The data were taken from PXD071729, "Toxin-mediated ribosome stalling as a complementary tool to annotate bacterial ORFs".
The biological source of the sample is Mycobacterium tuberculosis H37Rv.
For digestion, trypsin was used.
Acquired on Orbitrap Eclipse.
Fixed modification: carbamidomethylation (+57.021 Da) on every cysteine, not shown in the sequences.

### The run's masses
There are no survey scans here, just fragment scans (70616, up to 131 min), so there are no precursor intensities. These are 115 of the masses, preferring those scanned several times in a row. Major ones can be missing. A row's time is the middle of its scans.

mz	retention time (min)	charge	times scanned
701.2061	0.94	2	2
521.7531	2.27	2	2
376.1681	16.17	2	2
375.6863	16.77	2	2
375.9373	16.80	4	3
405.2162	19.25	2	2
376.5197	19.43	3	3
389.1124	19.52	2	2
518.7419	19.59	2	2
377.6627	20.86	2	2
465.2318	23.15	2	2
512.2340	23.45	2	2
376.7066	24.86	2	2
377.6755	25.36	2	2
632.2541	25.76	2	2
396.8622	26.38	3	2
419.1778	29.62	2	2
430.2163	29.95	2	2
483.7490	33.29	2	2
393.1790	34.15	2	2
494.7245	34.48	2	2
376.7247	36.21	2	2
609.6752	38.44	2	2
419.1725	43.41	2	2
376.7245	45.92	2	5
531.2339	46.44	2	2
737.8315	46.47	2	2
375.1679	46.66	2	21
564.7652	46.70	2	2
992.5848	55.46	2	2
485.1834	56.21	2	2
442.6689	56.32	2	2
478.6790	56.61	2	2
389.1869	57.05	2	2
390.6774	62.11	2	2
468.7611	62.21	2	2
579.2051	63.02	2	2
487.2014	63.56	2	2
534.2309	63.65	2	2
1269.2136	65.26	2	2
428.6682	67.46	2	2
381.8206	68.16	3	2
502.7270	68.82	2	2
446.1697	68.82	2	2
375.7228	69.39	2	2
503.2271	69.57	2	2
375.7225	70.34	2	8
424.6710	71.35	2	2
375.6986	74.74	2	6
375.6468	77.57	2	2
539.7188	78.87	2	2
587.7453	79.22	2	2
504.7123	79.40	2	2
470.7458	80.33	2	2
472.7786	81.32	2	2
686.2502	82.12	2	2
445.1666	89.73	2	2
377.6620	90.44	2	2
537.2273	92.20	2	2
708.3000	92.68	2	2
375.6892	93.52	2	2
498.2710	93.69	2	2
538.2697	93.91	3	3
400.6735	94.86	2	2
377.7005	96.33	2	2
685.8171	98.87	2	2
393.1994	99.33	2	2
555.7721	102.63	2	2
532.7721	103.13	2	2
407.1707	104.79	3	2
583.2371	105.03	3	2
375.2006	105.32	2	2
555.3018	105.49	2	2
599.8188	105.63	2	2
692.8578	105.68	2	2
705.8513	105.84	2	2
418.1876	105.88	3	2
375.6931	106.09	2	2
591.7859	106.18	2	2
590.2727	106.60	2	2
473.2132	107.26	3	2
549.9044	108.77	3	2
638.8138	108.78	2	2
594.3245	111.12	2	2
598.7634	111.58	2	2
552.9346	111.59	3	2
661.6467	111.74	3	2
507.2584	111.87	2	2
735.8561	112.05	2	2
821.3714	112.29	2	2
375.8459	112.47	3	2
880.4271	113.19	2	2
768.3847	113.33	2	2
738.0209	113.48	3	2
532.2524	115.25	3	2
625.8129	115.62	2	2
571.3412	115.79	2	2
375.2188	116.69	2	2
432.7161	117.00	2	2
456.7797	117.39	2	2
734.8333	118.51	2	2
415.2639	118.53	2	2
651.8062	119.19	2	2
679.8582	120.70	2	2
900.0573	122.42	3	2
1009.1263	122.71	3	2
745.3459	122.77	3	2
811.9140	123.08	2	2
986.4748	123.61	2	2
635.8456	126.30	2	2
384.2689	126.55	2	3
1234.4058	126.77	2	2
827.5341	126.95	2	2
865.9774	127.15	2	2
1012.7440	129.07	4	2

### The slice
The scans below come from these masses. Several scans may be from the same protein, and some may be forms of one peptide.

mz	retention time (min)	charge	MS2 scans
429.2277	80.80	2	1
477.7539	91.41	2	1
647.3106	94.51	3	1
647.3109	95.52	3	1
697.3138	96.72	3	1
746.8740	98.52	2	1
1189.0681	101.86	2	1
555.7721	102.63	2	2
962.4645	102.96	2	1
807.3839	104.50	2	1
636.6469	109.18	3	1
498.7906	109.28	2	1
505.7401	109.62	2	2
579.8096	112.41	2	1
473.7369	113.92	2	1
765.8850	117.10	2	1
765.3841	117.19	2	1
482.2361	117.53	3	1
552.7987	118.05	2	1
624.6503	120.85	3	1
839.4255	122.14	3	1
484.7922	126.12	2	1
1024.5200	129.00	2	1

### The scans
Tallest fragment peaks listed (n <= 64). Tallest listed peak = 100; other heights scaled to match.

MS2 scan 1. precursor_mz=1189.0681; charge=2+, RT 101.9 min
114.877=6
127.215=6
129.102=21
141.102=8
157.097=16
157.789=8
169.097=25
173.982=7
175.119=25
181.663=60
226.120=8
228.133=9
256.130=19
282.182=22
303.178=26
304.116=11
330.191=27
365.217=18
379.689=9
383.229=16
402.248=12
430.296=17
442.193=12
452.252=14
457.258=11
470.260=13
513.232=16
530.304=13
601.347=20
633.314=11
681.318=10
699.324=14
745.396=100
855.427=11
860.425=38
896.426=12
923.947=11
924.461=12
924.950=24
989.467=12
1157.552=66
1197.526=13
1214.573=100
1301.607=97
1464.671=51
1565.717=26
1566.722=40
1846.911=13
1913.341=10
Interpreted peaks: 175.119 is y1, 303.178 is y2, 402.248 is y3, 530.304 is y4, 601.347 is y5, 745.396 is y7, 860.425 is y8, 989.467 is y9, 1157.552 is y11, 1214.573 is y12, 1301.607 is y13, 1464.671 is y14, 1565.717 is y15, 1846.911 is y18, 923.947 is y18++, 157.097 is b2, 228.133 is b3, 699.324 is b8, 513.232 is b6-H2O, 681.318 is b8-H2O, 129.102 is a2, 141.102 is internal-PA-CO, 169.097 is internal-PA, 226.120 is internal-GPA, 256.130 is internal-SPA, 282.182 is internal-PAL, 304.116 is internal-SES, 383.229 is internal-PALT, 1566.722 is y15 isotope
Leading candidate: GVASESPALTYSGPAEDGSAQVQR (99%)

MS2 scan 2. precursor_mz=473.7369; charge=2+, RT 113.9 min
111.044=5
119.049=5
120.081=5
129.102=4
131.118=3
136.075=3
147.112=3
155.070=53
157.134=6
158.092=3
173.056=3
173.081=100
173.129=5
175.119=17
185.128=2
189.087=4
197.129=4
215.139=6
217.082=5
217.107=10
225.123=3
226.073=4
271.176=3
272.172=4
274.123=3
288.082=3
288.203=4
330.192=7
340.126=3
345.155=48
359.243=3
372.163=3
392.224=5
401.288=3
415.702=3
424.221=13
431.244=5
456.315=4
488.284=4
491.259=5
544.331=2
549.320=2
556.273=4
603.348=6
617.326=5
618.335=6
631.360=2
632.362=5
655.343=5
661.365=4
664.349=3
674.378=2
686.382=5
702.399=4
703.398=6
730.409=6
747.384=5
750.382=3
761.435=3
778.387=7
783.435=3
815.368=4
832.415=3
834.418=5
Interpreted peaks: 175.119 is y1, 359.243 is y3, 488.284 is y4, 158.092 is y1-NH3
Leading candidate: M[Oxidation]PVDEIAR (35%)

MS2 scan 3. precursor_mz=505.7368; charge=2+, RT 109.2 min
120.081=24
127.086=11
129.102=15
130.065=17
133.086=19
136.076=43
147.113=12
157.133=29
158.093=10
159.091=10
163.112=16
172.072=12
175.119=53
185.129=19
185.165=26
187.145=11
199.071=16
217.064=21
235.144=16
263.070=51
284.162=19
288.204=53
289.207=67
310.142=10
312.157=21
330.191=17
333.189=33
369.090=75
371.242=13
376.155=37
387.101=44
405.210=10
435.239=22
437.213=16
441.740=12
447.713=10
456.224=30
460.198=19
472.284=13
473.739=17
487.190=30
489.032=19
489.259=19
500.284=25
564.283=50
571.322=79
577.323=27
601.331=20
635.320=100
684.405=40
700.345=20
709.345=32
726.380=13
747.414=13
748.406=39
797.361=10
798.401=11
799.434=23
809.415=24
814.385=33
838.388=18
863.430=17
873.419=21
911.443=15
Interpreted peaks: 175.119 is y1, 288.204 is y2, 435.239 is y3, 564.283 is y4, 635.320 is y5, 748.406 is y6, 863.430 is y7, 263.070 is b2, 376.155 is b3, 158.093 is y1-NH3, 371.242 is y3-CH4SO, 500.284 is y4-CH4SO, 571.322 is y5-CH4SO, 684.405 is y6-CH4SO, 799.434 is y7-CH4SO, 199.071 is b2-CH4SO, 312.157 is b3-CH4SO, 473.739 is precursor-CH4SO++
Leading candidate: M[Oxidation]DLAEM[Oxidation]LR (99%)

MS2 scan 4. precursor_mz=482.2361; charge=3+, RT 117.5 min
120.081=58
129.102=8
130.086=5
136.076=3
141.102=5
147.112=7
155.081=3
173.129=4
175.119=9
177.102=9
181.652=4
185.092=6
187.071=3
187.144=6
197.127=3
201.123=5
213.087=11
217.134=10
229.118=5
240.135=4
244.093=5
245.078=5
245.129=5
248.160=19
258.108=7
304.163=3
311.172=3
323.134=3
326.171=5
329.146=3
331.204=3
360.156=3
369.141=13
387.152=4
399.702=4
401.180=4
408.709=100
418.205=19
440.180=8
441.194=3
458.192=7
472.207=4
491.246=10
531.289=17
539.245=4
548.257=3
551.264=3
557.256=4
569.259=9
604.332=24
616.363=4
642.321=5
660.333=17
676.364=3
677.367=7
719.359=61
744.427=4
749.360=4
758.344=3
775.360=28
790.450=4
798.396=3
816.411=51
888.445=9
Interpreted peaks: 175.119 is y1, 304.163 is y2, 418.205 is y3, 531.289 is y4, 660.333 is y5, 775.360 is y6, 888.445 is y7, 387.152 is b4, 458.192 is b5, 557.256 is b6, 401.180 is y3-NH3, 642.321 is y5-H2O, 369.141 is b4-H2O, 440.180 is b5-H2O, 539.245 is b6-H2O, 258.108 is internal-AAD, 329.146 is internal-AADA, 472.207 is internal-DEIN
Leading candidate: EAADAVLDEINER (99%)
Likely interfering peptide: FPDLNETK, charge 2, m/z 482.24; its peaks: 147.112 is y1, 245.129 is b2, 248.160 is y2, 360.156 is b3, 491.246 is y4, 604.332 is y5, 719.359 is y6, 816.411 is y7

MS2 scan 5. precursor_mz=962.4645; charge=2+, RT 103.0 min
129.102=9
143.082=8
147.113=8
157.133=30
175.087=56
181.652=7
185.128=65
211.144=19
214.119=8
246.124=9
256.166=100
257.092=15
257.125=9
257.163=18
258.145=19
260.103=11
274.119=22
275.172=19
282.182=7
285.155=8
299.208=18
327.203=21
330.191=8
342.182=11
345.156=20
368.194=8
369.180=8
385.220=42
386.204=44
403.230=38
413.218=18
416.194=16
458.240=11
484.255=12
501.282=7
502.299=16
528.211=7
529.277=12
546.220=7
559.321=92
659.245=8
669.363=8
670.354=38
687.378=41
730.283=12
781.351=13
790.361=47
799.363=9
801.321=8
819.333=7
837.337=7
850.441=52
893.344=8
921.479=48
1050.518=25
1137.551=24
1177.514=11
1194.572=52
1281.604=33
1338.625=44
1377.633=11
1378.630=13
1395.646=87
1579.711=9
Interpreted peaks: 147.113 is y1, 275.172 is y2, 403.230 is y3, 502.299 is y4, 559.321 is y5, 687.378 is y6, 850.441 is y7, 921.479 is y8, 1050.518 is y9, 1137.551 is y10, 1194.572 is y11, 1281.604 is y12, 1338.625 is y13, 1395.646 is y14, 799.363 is y15++, 185.128 is b2, 256.166 is b3, 327.203 is b4, 529.277 is b5, 129.102 is y1-H2O, 257.163 is y2-H2O, 258.145 is y2-NH3, 385.220 is y3-H2O, 386.204 is y3-NH3, 670.354 is y6-NH3, 1377.633 is y14-H2O, 1378.630 is y14-NH3, 1579.711 is y15-H2O, 790.361 is y15-H2O++, 157.133 is a2, 299.208 is a4, 501.282 is a5, 143.082 is internal-AA, 214.119 is internal-AAA, 246.124 is internal-AW[Oxidation]-CO, 257.125 is internal-QQ, 260.103 is internal-W[Oxidation]G, 274.119 is internal-AW[Oxidation], 285.155 is internal-QGV, 345.156 is internal-AAW[Oxidation], 413.218 is internal-QGVQ, 416.194 is internal-AAAW[Oxidation]
Leading candidate: LAAAW[Oxidation]GGSGSEAYQGVQQK (90%)

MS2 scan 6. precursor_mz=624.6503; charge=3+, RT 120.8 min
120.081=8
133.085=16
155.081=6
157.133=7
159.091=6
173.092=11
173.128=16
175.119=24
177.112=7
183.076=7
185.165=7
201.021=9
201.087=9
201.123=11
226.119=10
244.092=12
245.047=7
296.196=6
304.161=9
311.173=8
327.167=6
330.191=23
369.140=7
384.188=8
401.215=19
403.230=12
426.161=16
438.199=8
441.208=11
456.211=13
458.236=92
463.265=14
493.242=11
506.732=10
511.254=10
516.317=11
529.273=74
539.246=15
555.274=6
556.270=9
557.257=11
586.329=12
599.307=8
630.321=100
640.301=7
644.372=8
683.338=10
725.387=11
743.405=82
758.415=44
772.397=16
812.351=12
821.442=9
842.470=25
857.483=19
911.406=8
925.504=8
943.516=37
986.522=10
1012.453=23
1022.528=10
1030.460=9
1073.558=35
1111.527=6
Interpreted peaks: 175.119 is y1, 304.161 is y2, 401.215 is y3, 458.236 is y4, 529.273 is y5, 630.321 is y6, 743.405 is y7, 842.470 is y8, 943.516 is y9, 201.087 is b2, 557.257 is b6, 1030.460 is b11, 384.188 is y3-NH3, 441.208 is y4-NH3, 725.387 is y7-H2O, 925.504 is y9-H2O, 183.076 is b2-H2O, 369.140 is b4-H2O, 426.161 is b5-H2O, 539.246 is b6-H2O, 911.406 is b10-H2O, 1012.453 is b11-H2O, 1111.527 is b12-H2O, 173.092 is a2, 155.081 is internal-GP, 173.128 is internal-VT-CO, 201.123 is internal-VT, 226.119 is internal-AGP, 244.092 is internal-ADG, 327.167 is internal-TAGP
Leading candidate: EAADGIEGSVTVLTAGPER (99%)

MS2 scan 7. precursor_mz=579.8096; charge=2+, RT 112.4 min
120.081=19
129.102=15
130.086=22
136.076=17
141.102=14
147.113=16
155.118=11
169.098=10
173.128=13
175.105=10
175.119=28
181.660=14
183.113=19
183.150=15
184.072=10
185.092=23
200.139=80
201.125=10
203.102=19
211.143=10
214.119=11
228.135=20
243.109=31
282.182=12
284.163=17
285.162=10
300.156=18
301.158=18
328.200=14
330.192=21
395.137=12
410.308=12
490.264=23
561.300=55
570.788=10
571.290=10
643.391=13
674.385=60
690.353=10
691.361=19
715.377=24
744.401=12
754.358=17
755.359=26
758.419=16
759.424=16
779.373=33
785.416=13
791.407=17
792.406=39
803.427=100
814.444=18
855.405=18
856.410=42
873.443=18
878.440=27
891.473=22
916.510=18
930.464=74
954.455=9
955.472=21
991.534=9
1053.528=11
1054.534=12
Interpreted peaks: 175.119 is y1, 490.264 is y4, 561.300 is y5, 674.385 is y6, 803.427 is y7, 916.510 is y8, 243.109 is b3, 785.416 is y7-H2O
Leading candidate: GANIEIAVTDR (99%)
Likely interfering peptide: NLGDDLQVGAR, charge 2, m/z 579.30; its peaks: 228.135 is b2, 643.391 is y6, 758.419 is y7, 873.443 is y8, 930.464 is y9

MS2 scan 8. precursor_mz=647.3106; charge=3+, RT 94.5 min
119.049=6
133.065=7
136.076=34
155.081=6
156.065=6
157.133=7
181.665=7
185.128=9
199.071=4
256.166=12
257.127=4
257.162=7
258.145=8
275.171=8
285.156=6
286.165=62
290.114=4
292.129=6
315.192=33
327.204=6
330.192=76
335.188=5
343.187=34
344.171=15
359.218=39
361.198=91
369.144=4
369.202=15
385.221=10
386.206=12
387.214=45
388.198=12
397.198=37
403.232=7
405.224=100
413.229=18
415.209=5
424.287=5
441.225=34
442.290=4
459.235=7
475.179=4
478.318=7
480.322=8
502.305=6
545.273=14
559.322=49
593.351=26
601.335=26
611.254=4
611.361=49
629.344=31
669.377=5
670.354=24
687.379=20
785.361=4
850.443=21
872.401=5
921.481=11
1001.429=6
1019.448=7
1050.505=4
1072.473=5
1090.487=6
Compared with scan 5, this peptide measures about 16.00 Da heavier. Shared peaks include scan 5's b4, y2, y3, y4, y5, y6, y7 and y8. Moved by the same mass: that scan's b5 to 545.273.
Interpreted peaks: 275.171 is y2, 403.232 is y3, 502.305 is y4, 559.322 is y5, 687.379 is y6, 850.443 is y7, 921.481 is y8, 185.128 is b2, 256.166 is b3, 327.204 is b4, 545.273 is b5, 1019.448 is b11, 1090.487 is b12, 257.162 is y2-H2O, 258.145 is y2-NH3, 385.221 is y3-H2O, 386.206 is y3-NH3, 670.354 is y6-NH3, 785.361 is b9-H2O, 872.401 is b10-H2O, 1001.429 is b11-H2O, 1072.473 is b12-H2O, 157.133 is a2, 285.156 is internal-QGV, 136.076 is imm Y
Leading candidate: LAAAW[Dioxidation]GGSGSEAYQGVQQK (90%)

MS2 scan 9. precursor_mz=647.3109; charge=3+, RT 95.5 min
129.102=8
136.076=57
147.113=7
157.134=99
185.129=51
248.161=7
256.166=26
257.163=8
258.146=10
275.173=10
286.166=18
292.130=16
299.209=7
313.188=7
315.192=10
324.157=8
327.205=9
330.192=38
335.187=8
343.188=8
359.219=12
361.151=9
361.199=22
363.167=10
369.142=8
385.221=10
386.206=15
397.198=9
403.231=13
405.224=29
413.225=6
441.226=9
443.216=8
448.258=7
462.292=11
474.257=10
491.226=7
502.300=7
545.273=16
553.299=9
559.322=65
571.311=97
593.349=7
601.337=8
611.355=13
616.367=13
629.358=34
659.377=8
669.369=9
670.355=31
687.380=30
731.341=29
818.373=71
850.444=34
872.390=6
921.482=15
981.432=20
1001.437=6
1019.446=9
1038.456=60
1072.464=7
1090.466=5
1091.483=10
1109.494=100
Same precursor as scan 8. The peaks in common include that scan's b11, y2, y3, y4, y5, y6, y7 and y8.
Interpreted peaks: 147.113 is y1, 275.173 is y2, 403.231 is y3, 502.300 is y4, 559.322 is y5, 687.380 is y6, 850.444 is y7, 921.482 is y8, 185.129 is b2, 256.166 is b3, 327.205 is b4, 545.273 is b5, 1019.446 is b11, 129.102 is y1-H2O, 257.163 is y2-H2O, 258.146 is y2-NH3, 385.221 is y3-H2O, 386.206 is y3-NH3, 670.355 is y6-NH3, 872.390 is b10-H2O, 1001.437 is b11-H2O, 1072.464 is b12-H2O, 157.134 is a2, 299.209 is a4, 361.151 is internal-AAW[Dioxidation], 363.167 is internal-AYQ, 136.076 is imm Y
Leading candidate: LAAAW[Dioxidation]GGSGSEAYQGVQQK (90%)

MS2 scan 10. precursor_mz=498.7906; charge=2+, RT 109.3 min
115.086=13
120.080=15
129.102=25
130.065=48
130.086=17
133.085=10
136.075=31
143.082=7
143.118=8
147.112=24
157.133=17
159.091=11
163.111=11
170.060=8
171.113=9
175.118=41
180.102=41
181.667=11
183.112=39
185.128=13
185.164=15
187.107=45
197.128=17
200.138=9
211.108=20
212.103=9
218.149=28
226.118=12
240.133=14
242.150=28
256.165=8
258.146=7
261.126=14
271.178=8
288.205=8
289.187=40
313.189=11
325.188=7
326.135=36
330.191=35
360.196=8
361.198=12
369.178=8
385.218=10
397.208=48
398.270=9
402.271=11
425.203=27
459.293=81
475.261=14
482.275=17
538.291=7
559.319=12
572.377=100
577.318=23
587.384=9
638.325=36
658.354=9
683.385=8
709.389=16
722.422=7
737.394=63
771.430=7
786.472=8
Interpreted peaks: 147.112 is y1, 218.149 is y2, 289.187 is y3, 402.271 is y4, 459.293 is y5, 572.377 is y6, 786.472 is y8, 211.108 is b2, 326.135 is b3, 425.203 is b4, 538.291 is b5, 129.102 is y1-H2O, 130.086 is y1-NH3, 200.138 is y2-H2O, 271.178 is y3-H2O, 183.112 is a2, 397.208 is a4, 242.150 is internal-GLA, 256.165 is internal-LAA, 313.189 is internal-GLAA
Leading candidate: [Gln->pyro-Glu]-QVDVLGLAAK (99%)

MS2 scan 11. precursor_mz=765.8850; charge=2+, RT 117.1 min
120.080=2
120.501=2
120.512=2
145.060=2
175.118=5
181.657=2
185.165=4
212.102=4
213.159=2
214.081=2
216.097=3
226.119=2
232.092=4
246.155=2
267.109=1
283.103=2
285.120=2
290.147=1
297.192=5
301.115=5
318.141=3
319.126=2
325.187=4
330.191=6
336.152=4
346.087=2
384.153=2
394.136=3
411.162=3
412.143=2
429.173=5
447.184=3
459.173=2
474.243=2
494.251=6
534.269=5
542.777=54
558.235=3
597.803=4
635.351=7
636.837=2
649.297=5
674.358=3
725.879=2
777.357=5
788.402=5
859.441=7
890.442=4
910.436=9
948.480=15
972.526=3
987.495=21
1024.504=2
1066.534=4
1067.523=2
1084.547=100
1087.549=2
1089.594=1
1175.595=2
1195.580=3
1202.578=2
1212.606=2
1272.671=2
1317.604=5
Interpreted peaks: 175.118 is y1, 474.243 is y5, 674.358 is y7, 788.402 is y8, 859.441 is y9, 972.526 is y10, 1087.549 is y11, 1202.578 is y12, 1317.604 is y13, 213.159 is b2, 558.235 is b5, 185.165 is a2
Leading candidate: LVDDDLANSLANGGR selected as M+1 (90%)

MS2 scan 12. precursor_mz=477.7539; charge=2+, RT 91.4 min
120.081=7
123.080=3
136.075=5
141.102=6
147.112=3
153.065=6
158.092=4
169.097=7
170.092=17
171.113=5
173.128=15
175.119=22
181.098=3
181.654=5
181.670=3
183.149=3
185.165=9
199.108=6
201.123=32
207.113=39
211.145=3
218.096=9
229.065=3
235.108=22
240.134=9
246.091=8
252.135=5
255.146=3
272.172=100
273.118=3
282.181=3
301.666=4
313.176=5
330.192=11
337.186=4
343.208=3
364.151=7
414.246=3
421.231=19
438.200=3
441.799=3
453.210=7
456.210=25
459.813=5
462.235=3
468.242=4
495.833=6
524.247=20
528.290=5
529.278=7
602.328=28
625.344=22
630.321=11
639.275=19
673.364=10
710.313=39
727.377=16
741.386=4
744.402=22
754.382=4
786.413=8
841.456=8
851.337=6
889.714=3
Interpreted peaks: 175.119 is y1, 272.172 is y2, 343.208 is y3, 414.246 is y4, 528.290 is y5, 625.344 is y6, 313.176 is y6++, 754.382 is y7, 201.123 is b2, 158.092 is y1-NH3, 255.146 is y2-NH3, 173.128 is a2, 240.134 is internal-AAP
Leading candidate: SLEPNAAPR (99%)
Likely interfering peptide: LPAAPQTTR, charge 2, m/z 477.77; its peaks: 211.145 is b2, 282.181 is b3, 602.328 is y5, 673.364 is y6, 744.402 is y7, 841.456 is y8

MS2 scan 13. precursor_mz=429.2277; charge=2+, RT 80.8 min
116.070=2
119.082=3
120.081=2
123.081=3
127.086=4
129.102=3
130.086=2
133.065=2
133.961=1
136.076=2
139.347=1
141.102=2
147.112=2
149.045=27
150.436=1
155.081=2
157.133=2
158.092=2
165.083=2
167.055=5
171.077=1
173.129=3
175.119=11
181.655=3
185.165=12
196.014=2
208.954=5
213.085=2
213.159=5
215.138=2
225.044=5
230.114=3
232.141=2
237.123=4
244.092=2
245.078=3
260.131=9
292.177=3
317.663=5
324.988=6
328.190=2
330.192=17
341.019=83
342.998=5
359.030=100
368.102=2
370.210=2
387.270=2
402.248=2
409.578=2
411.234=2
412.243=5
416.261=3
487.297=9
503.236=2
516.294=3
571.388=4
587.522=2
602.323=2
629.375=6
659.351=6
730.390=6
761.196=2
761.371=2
Interpreted peaks: no ion series assigned
Leading candidate: no reliable match

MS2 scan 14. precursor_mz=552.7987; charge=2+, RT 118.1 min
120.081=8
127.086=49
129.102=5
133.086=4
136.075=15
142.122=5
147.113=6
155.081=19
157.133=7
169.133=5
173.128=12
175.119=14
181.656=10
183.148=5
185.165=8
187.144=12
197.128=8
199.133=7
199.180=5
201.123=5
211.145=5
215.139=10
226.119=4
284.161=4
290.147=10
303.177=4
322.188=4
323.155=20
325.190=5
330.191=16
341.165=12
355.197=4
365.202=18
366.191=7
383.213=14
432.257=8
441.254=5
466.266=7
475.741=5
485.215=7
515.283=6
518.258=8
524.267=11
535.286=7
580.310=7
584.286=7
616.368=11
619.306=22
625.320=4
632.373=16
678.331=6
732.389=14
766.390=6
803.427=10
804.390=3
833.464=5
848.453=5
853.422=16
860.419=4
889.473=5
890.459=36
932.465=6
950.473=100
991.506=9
Interpreted peaks: 175.119 is y1, 290.147 is y2, 518.258 is y4, 619.306 is y5, 732.389 is y6, 803.427 is y7, 890.459 is y8, 991.506 is y9, 215.139 is b2, 197.128 is b2-H2O, 284.161 is b3-H2O, 355.197 is b4-H2O, 187.144 is a2
Leading candidate: LTSALTIDDR (99%)

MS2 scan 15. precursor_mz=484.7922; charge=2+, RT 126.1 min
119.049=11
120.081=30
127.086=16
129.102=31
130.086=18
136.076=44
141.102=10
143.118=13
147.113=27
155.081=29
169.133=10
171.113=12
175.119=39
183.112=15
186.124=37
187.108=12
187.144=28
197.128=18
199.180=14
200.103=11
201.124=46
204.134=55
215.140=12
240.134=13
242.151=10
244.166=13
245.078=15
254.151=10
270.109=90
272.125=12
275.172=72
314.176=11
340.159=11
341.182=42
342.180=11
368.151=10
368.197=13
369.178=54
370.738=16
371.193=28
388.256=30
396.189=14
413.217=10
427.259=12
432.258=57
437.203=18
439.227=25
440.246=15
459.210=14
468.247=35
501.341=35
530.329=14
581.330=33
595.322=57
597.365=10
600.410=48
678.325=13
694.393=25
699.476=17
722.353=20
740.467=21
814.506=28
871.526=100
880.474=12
Interpreted peaks: 147.113 is y1, 204.134 is y2, 275.172 is y3, 388.256 is y4, 501.341 is y5, 600.410 is y6, 699.476 is y7, 814.506 is y8, 871.526 is y9, 155.081 is b2, 270.109 is b3, 369.178 is b4, 468.247 is b5, 581.330 is b6, 129.102 is y1-H2O, 130.086 is y1-NH3, 186.124 is y2-H2O, 187.108 is y2-NH3, 427.259 is y9-H2O++, 127.086 is a2, 341.182 is a4, 242.151 is internal-IAG, 272.125 is internal-GDV, 371.193 is internal-GDVV
Leading candidate: PGDVVLIAGK (99%)

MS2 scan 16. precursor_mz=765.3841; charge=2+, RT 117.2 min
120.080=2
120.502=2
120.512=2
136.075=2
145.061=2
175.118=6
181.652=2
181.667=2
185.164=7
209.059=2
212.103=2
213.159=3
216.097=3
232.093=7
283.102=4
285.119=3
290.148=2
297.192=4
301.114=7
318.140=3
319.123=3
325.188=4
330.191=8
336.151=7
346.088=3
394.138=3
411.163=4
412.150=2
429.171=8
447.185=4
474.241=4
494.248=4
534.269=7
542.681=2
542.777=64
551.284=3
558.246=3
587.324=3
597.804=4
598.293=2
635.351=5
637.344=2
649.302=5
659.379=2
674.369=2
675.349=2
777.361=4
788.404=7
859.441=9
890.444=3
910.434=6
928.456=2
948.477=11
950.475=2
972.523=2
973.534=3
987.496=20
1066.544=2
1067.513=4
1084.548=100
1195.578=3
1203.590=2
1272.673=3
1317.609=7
Interpreted peaks: 175.118 is y1, 474.241 is y5, 587.324 is y6, 674.369 is y7, 788.404 is y8, 859.441 is y9, 972.523 is y10, 1317.609 is y13, 213.159 is b2, 558.246 is b5, 185.164 is a2
Leading candidate: LVDDDLANSLANGGR (90%)
Likely interfering peptide: SGSSQPPLQDMIDR, charge 2, m/z 765.87; its peaks: 145.061 is b2, 232.093 is b3, 290.148 is y2, 447.185 is b5, 534.269 is y4, 649.302 is y5, 777.361 is y6, 890.444 is y7, 987.496 is y8, 1084.548 is y9

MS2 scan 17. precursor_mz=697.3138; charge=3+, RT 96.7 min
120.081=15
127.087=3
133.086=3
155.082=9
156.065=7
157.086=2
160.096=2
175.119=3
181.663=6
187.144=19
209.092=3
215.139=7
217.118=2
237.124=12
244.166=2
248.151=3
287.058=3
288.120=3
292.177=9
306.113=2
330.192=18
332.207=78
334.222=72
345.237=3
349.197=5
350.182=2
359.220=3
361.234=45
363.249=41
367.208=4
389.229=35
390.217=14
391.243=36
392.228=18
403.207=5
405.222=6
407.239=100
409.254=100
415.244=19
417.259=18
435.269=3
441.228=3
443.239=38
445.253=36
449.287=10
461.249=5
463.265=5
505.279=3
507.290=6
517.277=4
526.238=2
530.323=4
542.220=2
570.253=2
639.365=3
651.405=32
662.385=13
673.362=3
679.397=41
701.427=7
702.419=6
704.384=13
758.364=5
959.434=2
Interpreted peaks: 237.124 is y2, 526.238 is y5, 215.139 is b2, 758.364 is b8, 187.144 is a2, 120.081 is imm F
Leading candidate: TISEAGQAM[Oxidation]ASTEGNVTGMFA selected as M+1 (35%); TISEAGQAMASTEGNVTGM[Oxidation]FA selected as M+1 (5%)

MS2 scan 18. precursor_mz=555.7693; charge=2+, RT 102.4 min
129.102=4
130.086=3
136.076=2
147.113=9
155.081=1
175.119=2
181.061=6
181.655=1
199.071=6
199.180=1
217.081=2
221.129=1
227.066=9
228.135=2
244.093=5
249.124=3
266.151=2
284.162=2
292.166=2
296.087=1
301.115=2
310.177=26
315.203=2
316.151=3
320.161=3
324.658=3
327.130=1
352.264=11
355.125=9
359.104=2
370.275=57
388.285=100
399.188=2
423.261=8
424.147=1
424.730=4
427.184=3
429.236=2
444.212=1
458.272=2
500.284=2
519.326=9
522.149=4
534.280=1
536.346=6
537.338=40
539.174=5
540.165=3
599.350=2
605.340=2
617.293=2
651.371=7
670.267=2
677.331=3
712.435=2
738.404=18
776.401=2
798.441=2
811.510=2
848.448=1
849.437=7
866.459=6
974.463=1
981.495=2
Interpreted peaks: 147.113 is y1, 310.177 is y2, 423.261 is y3, 536.346 is y4, 651.371 is y5, 738.404 is y6, 866.459 is y7, 981.495 is y8, 129.102 is y1-H2O, 130.086 is y1-NH3, 292.166 is y2-H2O, 848.448 is y7-H2O, 849.437 is y7-NH3, 424.730 is y7-H2O++, 227.066 is b2-H2O, 355.125 is b3-H2O, 670.267 is b6-H2O, 217.081 is a2, 316.151 is internal-SDL, 429.236 is internal-SDLI, 444.212 is internal-QSDL, 136.076 is imm Y
Leading candidate: EDQSDLIYK (99%)

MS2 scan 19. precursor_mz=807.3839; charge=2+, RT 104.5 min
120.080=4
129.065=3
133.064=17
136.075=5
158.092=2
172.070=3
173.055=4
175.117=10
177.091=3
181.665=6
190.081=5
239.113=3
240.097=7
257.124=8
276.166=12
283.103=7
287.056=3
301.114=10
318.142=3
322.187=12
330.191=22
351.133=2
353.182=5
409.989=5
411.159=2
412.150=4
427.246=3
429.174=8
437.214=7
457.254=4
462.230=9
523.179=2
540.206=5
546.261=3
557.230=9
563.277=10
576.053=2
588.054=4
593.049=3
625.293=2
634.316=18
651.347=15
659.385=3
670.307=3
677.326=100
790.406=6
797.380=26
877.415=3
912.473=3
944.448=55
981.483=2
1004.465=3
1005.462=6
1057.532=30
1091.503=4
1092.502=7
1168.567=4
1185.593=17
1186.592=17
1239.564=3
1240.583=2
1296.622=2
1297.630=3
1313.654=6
Interpreted peaks: 175.117 is y1, 276.166 is y2, 462.230 is y4, 563.277 is y5, 634.316 is y6, 797.380 is y7, 944.448 is y8, 1057.532 is y9, 1185.593 is y10, 1313.654 is y11, 173.055 is b2, 301.114 is b3, 429.174 is b4, 557.230 is b5, 670.307 is b6, 158.092 is y1-NH3, 1168.567 is y10-NH3, 1296.622 is y11-NH3, 283.103 is b3-H2O, 411.159 is b4-H2O, 412.150 is b4-NH3, 540.206 is b5-NH3, 257.124 is internal-QQ, 120.080 is imm F, 136.075 is imm Y, 1186.592 is y10 isotope, 1297.630 is y11-NH3 isotope
Leading candidate: DGQQQIFYATGETR (99%)

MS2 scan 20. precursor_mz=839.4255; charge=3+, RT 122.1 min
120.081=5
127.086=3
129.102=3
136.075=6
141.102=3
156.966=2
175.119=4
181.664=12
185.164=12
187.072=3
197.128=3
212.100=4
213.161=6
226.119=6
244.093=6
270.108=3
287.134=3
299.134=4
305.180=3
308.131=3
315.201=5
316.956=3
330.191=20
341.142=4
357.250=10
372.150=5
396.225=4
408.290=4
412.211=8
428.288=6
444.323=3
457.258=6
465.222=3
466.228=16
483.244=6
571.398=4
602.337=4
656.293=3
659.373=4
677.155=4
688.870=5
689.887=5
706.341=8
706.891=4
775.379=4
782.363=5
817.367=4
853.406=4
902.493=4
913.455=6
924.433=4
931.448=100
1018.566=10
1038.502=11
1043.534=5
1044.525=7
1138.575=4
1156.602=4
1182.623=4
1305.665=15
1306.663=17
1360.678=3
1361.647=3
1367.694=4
Interpreted peaks: 305.180 is y3, 706.341 is y7, 931.448 is y9, 466.228 is y9++, 1044.525 is y10, 1360.678 is y14, 213.161 is b2, 602.337 is b5, 1043.534 is b10, 1156.602 is b11, 129.102 is y1-H2O, 817.367 is y8-NH3, 913.455 is y9-H2O, 1138.575 is b11-H2O, 185.164 is a2, 187.072 is internal-GE, 226.119 is internal-PQ, 270.108 is internal-GPD, 396.225 is internal-IPQG
Leading candidate: VLW[Trp->Kynurenin]QAAGPDTISGATIPQGEQSTGK (35%)

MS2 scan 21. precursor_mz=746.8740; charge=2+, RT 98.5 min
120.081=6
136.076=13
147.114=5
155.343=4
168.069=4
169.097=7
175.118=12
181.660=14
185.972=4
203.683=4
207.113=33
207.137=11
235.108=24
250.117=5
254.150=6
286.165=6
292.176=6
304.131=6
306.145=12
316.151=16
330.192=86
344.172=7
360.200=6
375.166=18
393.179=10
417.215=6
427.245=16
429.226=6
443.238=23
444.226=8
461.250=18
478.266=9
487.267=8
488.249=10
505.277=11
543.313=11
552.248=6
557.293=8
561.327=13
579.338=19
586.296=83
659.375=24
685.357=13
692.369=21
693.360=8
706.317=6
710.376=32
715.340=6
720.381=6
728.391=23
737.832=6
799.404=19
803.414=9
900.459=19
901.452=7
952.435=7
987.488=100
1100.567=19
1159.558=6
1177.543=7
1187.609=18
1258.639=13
Interpreted peaks: 175.118 is y1, 360.200 is y3, 586.296 is y5, 685.357 is y6, 799.404 is y7, 900.459 is y8, 987.488 is y9, 1100.567 is y10, 1187.609 is y11, 1258.639 is y12, 235.108 is b2, 306.145 is b3, 393.179 is b4, 375.166 is b4-H2O, 488.249 is b5-H2O, 207.113 is a2, 136.076 is imm Y
Leading candidate: AYASISTNVPEQGR (99%)

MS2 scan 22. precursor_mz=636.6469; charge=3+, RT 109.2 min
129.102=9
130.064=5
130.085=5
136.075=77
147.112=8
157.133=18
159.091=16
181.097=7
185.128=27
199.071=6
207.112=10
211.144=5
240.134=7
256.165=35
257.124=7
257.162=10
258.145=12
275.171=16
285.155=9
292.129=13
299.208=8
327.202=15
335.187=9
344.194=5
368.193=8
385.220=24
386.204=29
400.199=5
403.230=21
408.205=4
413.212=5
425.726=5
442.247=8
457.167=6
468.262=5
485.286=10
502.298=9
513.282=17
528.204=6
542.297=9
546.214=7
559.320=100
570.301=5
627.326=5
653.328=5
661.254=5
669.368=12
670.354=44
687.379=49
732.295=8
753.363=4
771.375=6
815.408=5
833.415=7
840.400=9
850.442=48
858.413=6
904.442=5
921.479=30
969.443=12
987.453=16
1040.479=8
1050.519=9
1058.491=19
Relative to scan 5, this peptide measures about 16.00 Da lighter. Recurring here: that scan's y2, y3, y4, y5, y6, y7, y8 and y9. Moved by the same mass: scan 5's b5 to 513.282.
Interpreted peaks: 147.112 is y1, 275.171 is y2, 403.230 is y3, 502.298 is y4, 559.320 is y5, 687.379 is y6, 344.194 is y6++, 850.442 is y7, 425.726 is y7++, 921.479 is y8, 1050.519 is y9, 185.128 is b2, 256.165 is b3, 327.202 is b4, 513.282 is b5, 570.301 is b6, 627.326 is b7, 771.375 is b9, 858.413 is b10, 987.453 is b11, 1058.491 is b12, 129.102 is y1-H2O, 130.085 is y1-NH3, 257.162 is y2-H2O, 258.145 is y2-NH3, 385.220 is y3-H2O, 386.204 is y3-NH3, 542.297 is y5-NH3, 670.354 is y6-NH3, 833.415 is y7-NH3, 753.363 is b9-H2O, 840.400 is b10-H2O, 969.443 is b11-H2O, 1040.479 is b12-H2O, 157.133 is a2, 299.208 is a4, 485.286 is a5, 257.124 is internal-QQ, 285.155 is internal-QGV, 292.129 is internal-YQ, 400.199 is internal-AAAW, 413.212 is internal-QGVQ, 136.075 is imm Y, 159.091 is imm W
Leading candidate: LAAAWGGSGSEAYQGVQQK (99%)

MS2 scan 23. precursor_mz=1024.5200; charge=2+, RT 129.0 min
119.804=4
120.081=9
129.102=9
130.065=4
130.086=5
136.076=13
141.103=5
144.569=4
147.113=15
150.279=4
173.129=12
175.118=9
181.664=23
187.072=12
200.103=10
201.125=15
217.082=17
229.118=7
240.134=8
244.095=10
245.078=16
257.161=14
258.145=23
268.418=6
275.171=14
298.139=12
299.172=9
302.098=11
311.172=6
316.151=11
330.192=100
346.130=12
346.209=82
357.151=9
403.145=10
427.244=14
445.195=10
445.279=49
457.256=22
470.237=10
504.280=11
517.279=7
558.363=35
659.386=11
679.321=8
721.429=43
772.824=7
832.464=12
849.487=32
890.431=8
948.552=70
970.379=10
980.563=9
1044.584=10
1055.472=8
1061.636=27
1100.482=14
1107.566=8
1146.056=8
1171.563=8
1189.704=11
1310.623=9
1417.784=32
Interpreted peaks: 147.113 is y1, 275.171 is y2, 346.209 is y3, 445.279 is y4, 558.363 is y5, 721.429 is y6, 849.487 is y7, 948.552 is y8, 1061.636 is y9, 1189.704 is y10, 1417.784 is y13, 201.125 is b2, 316.151 is b3, 445.195 is b4, 1100.482 is b11, 129.102 is y1-H2O, 130.086 is y1-NH3, 257.161 is y2-H2O, 258.145 is y2-NH3, 832.464 is y7-NH3, 298.139 is b3-H2O, 970.379 is b10-NH3, 173.129 is a2, 187.072 is internal-EG, 200.103 is internal-AQ, 217.082 is internal-TD, 244.095 is internal-GEG, 245.078 is internal-DE, 299.172 is internal-VAQ, 302.098 is internal-DEG, 357.151 is internal-GGNQ, 403.145 is internal-TDEG, 504.280 is internal-IVQY, 136.076 is imm Y
Leading candidate: VTDEGEGGNQIVQYLVAQK (99%)

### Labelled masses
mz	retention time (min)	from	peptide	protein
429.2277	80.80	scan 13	unknown	-
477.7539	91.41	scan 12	SLEPNAAPR	Conserved protein (O05436)
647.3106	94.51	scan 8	LAAAW[Dioxidation]GGSGSEAYQGVQQK	esxA
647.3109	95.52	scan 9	LAAAW[Dioxidation]GGSGSEAYQGVQQK	esxA
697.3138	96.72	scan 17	TISEAGQAM[Oxidation]ASTEGNVTGMFA selected as M+1 (only a guess)	esxA, if the peptide is right
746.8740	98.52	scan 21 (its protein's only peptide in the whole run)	AYASISTNVPEQGR	Uncharacterized protein (L7N668) (rests on one peptide)
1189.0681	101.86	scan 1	GVASESPALTYSGPAEDGSAQVQR	secA1
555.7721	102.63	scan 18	EDQSDLIYK	secA1
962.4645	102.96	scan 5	LAAAW[Oxidation]GGSGSEAYQGVQQK	esxA
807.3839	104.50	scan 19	DGQQQIFYATGETR	htpG
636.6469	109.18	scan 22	LAAAWGGSGSEAYQGVQQK	esxA
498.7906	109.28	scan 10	[Gln->pyro-Glu]-QVDVLGLAAK	Rv3722c
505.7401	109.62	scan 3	M[Oxidation]DLAEM[Oxidation]LR	pdtaR
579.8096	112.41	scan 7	GANIEIAVTDR	senX3
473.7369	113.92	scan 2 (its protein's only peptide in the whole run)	M[Oxidation]PVDEIAR (only a guess)	fadR, if the peptide is right (rests on one peptide)
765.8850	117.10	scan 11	LVDDDLANSLANGGR selected as M+1	Conserved protein (O05436)
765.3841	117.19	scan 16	LVDDDLANSLANGGR	Conserved protein (O05436)
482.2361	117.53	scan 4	EAADAVLDEINER	etfB
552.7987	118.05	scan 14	LTSALTIDDR	Conserved protein (O05436)
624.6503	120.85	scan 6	EAADGIEGSVTVLTAGPER	etfB
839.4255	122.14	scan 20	VLW[Trp->Kynurenin]QAAGPDTISGATIPQGEQSTGK (only a guess)	mpt63, if the peptide is right
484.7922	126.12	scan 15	PGDVVLIAGK	murE
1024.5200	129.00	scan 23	VTDEGEGGNQIVQYLVAQK	etfB

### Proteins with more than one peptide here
- Scans 1 and 18: 2 peptides of Protein translocase subunit SecA 1 (secA1, P9WGP5). These scans cover residues 402-410 and 885-908 of its 949 residues.
- Scans 4, 6 and 23: 3 peptides of Electron transfer flavoprotein subunit beta (etfB, P9WNG7). These scans cover residues 30-42, 54-72 and 246-264 of its 266 residues.
- Scans 11, 12, 14 and 16: 3 peptides of Conserved protein (Rv3909, O05436). These scans cover residues 232-246, 490-498 and 581-590 of its 802 residues.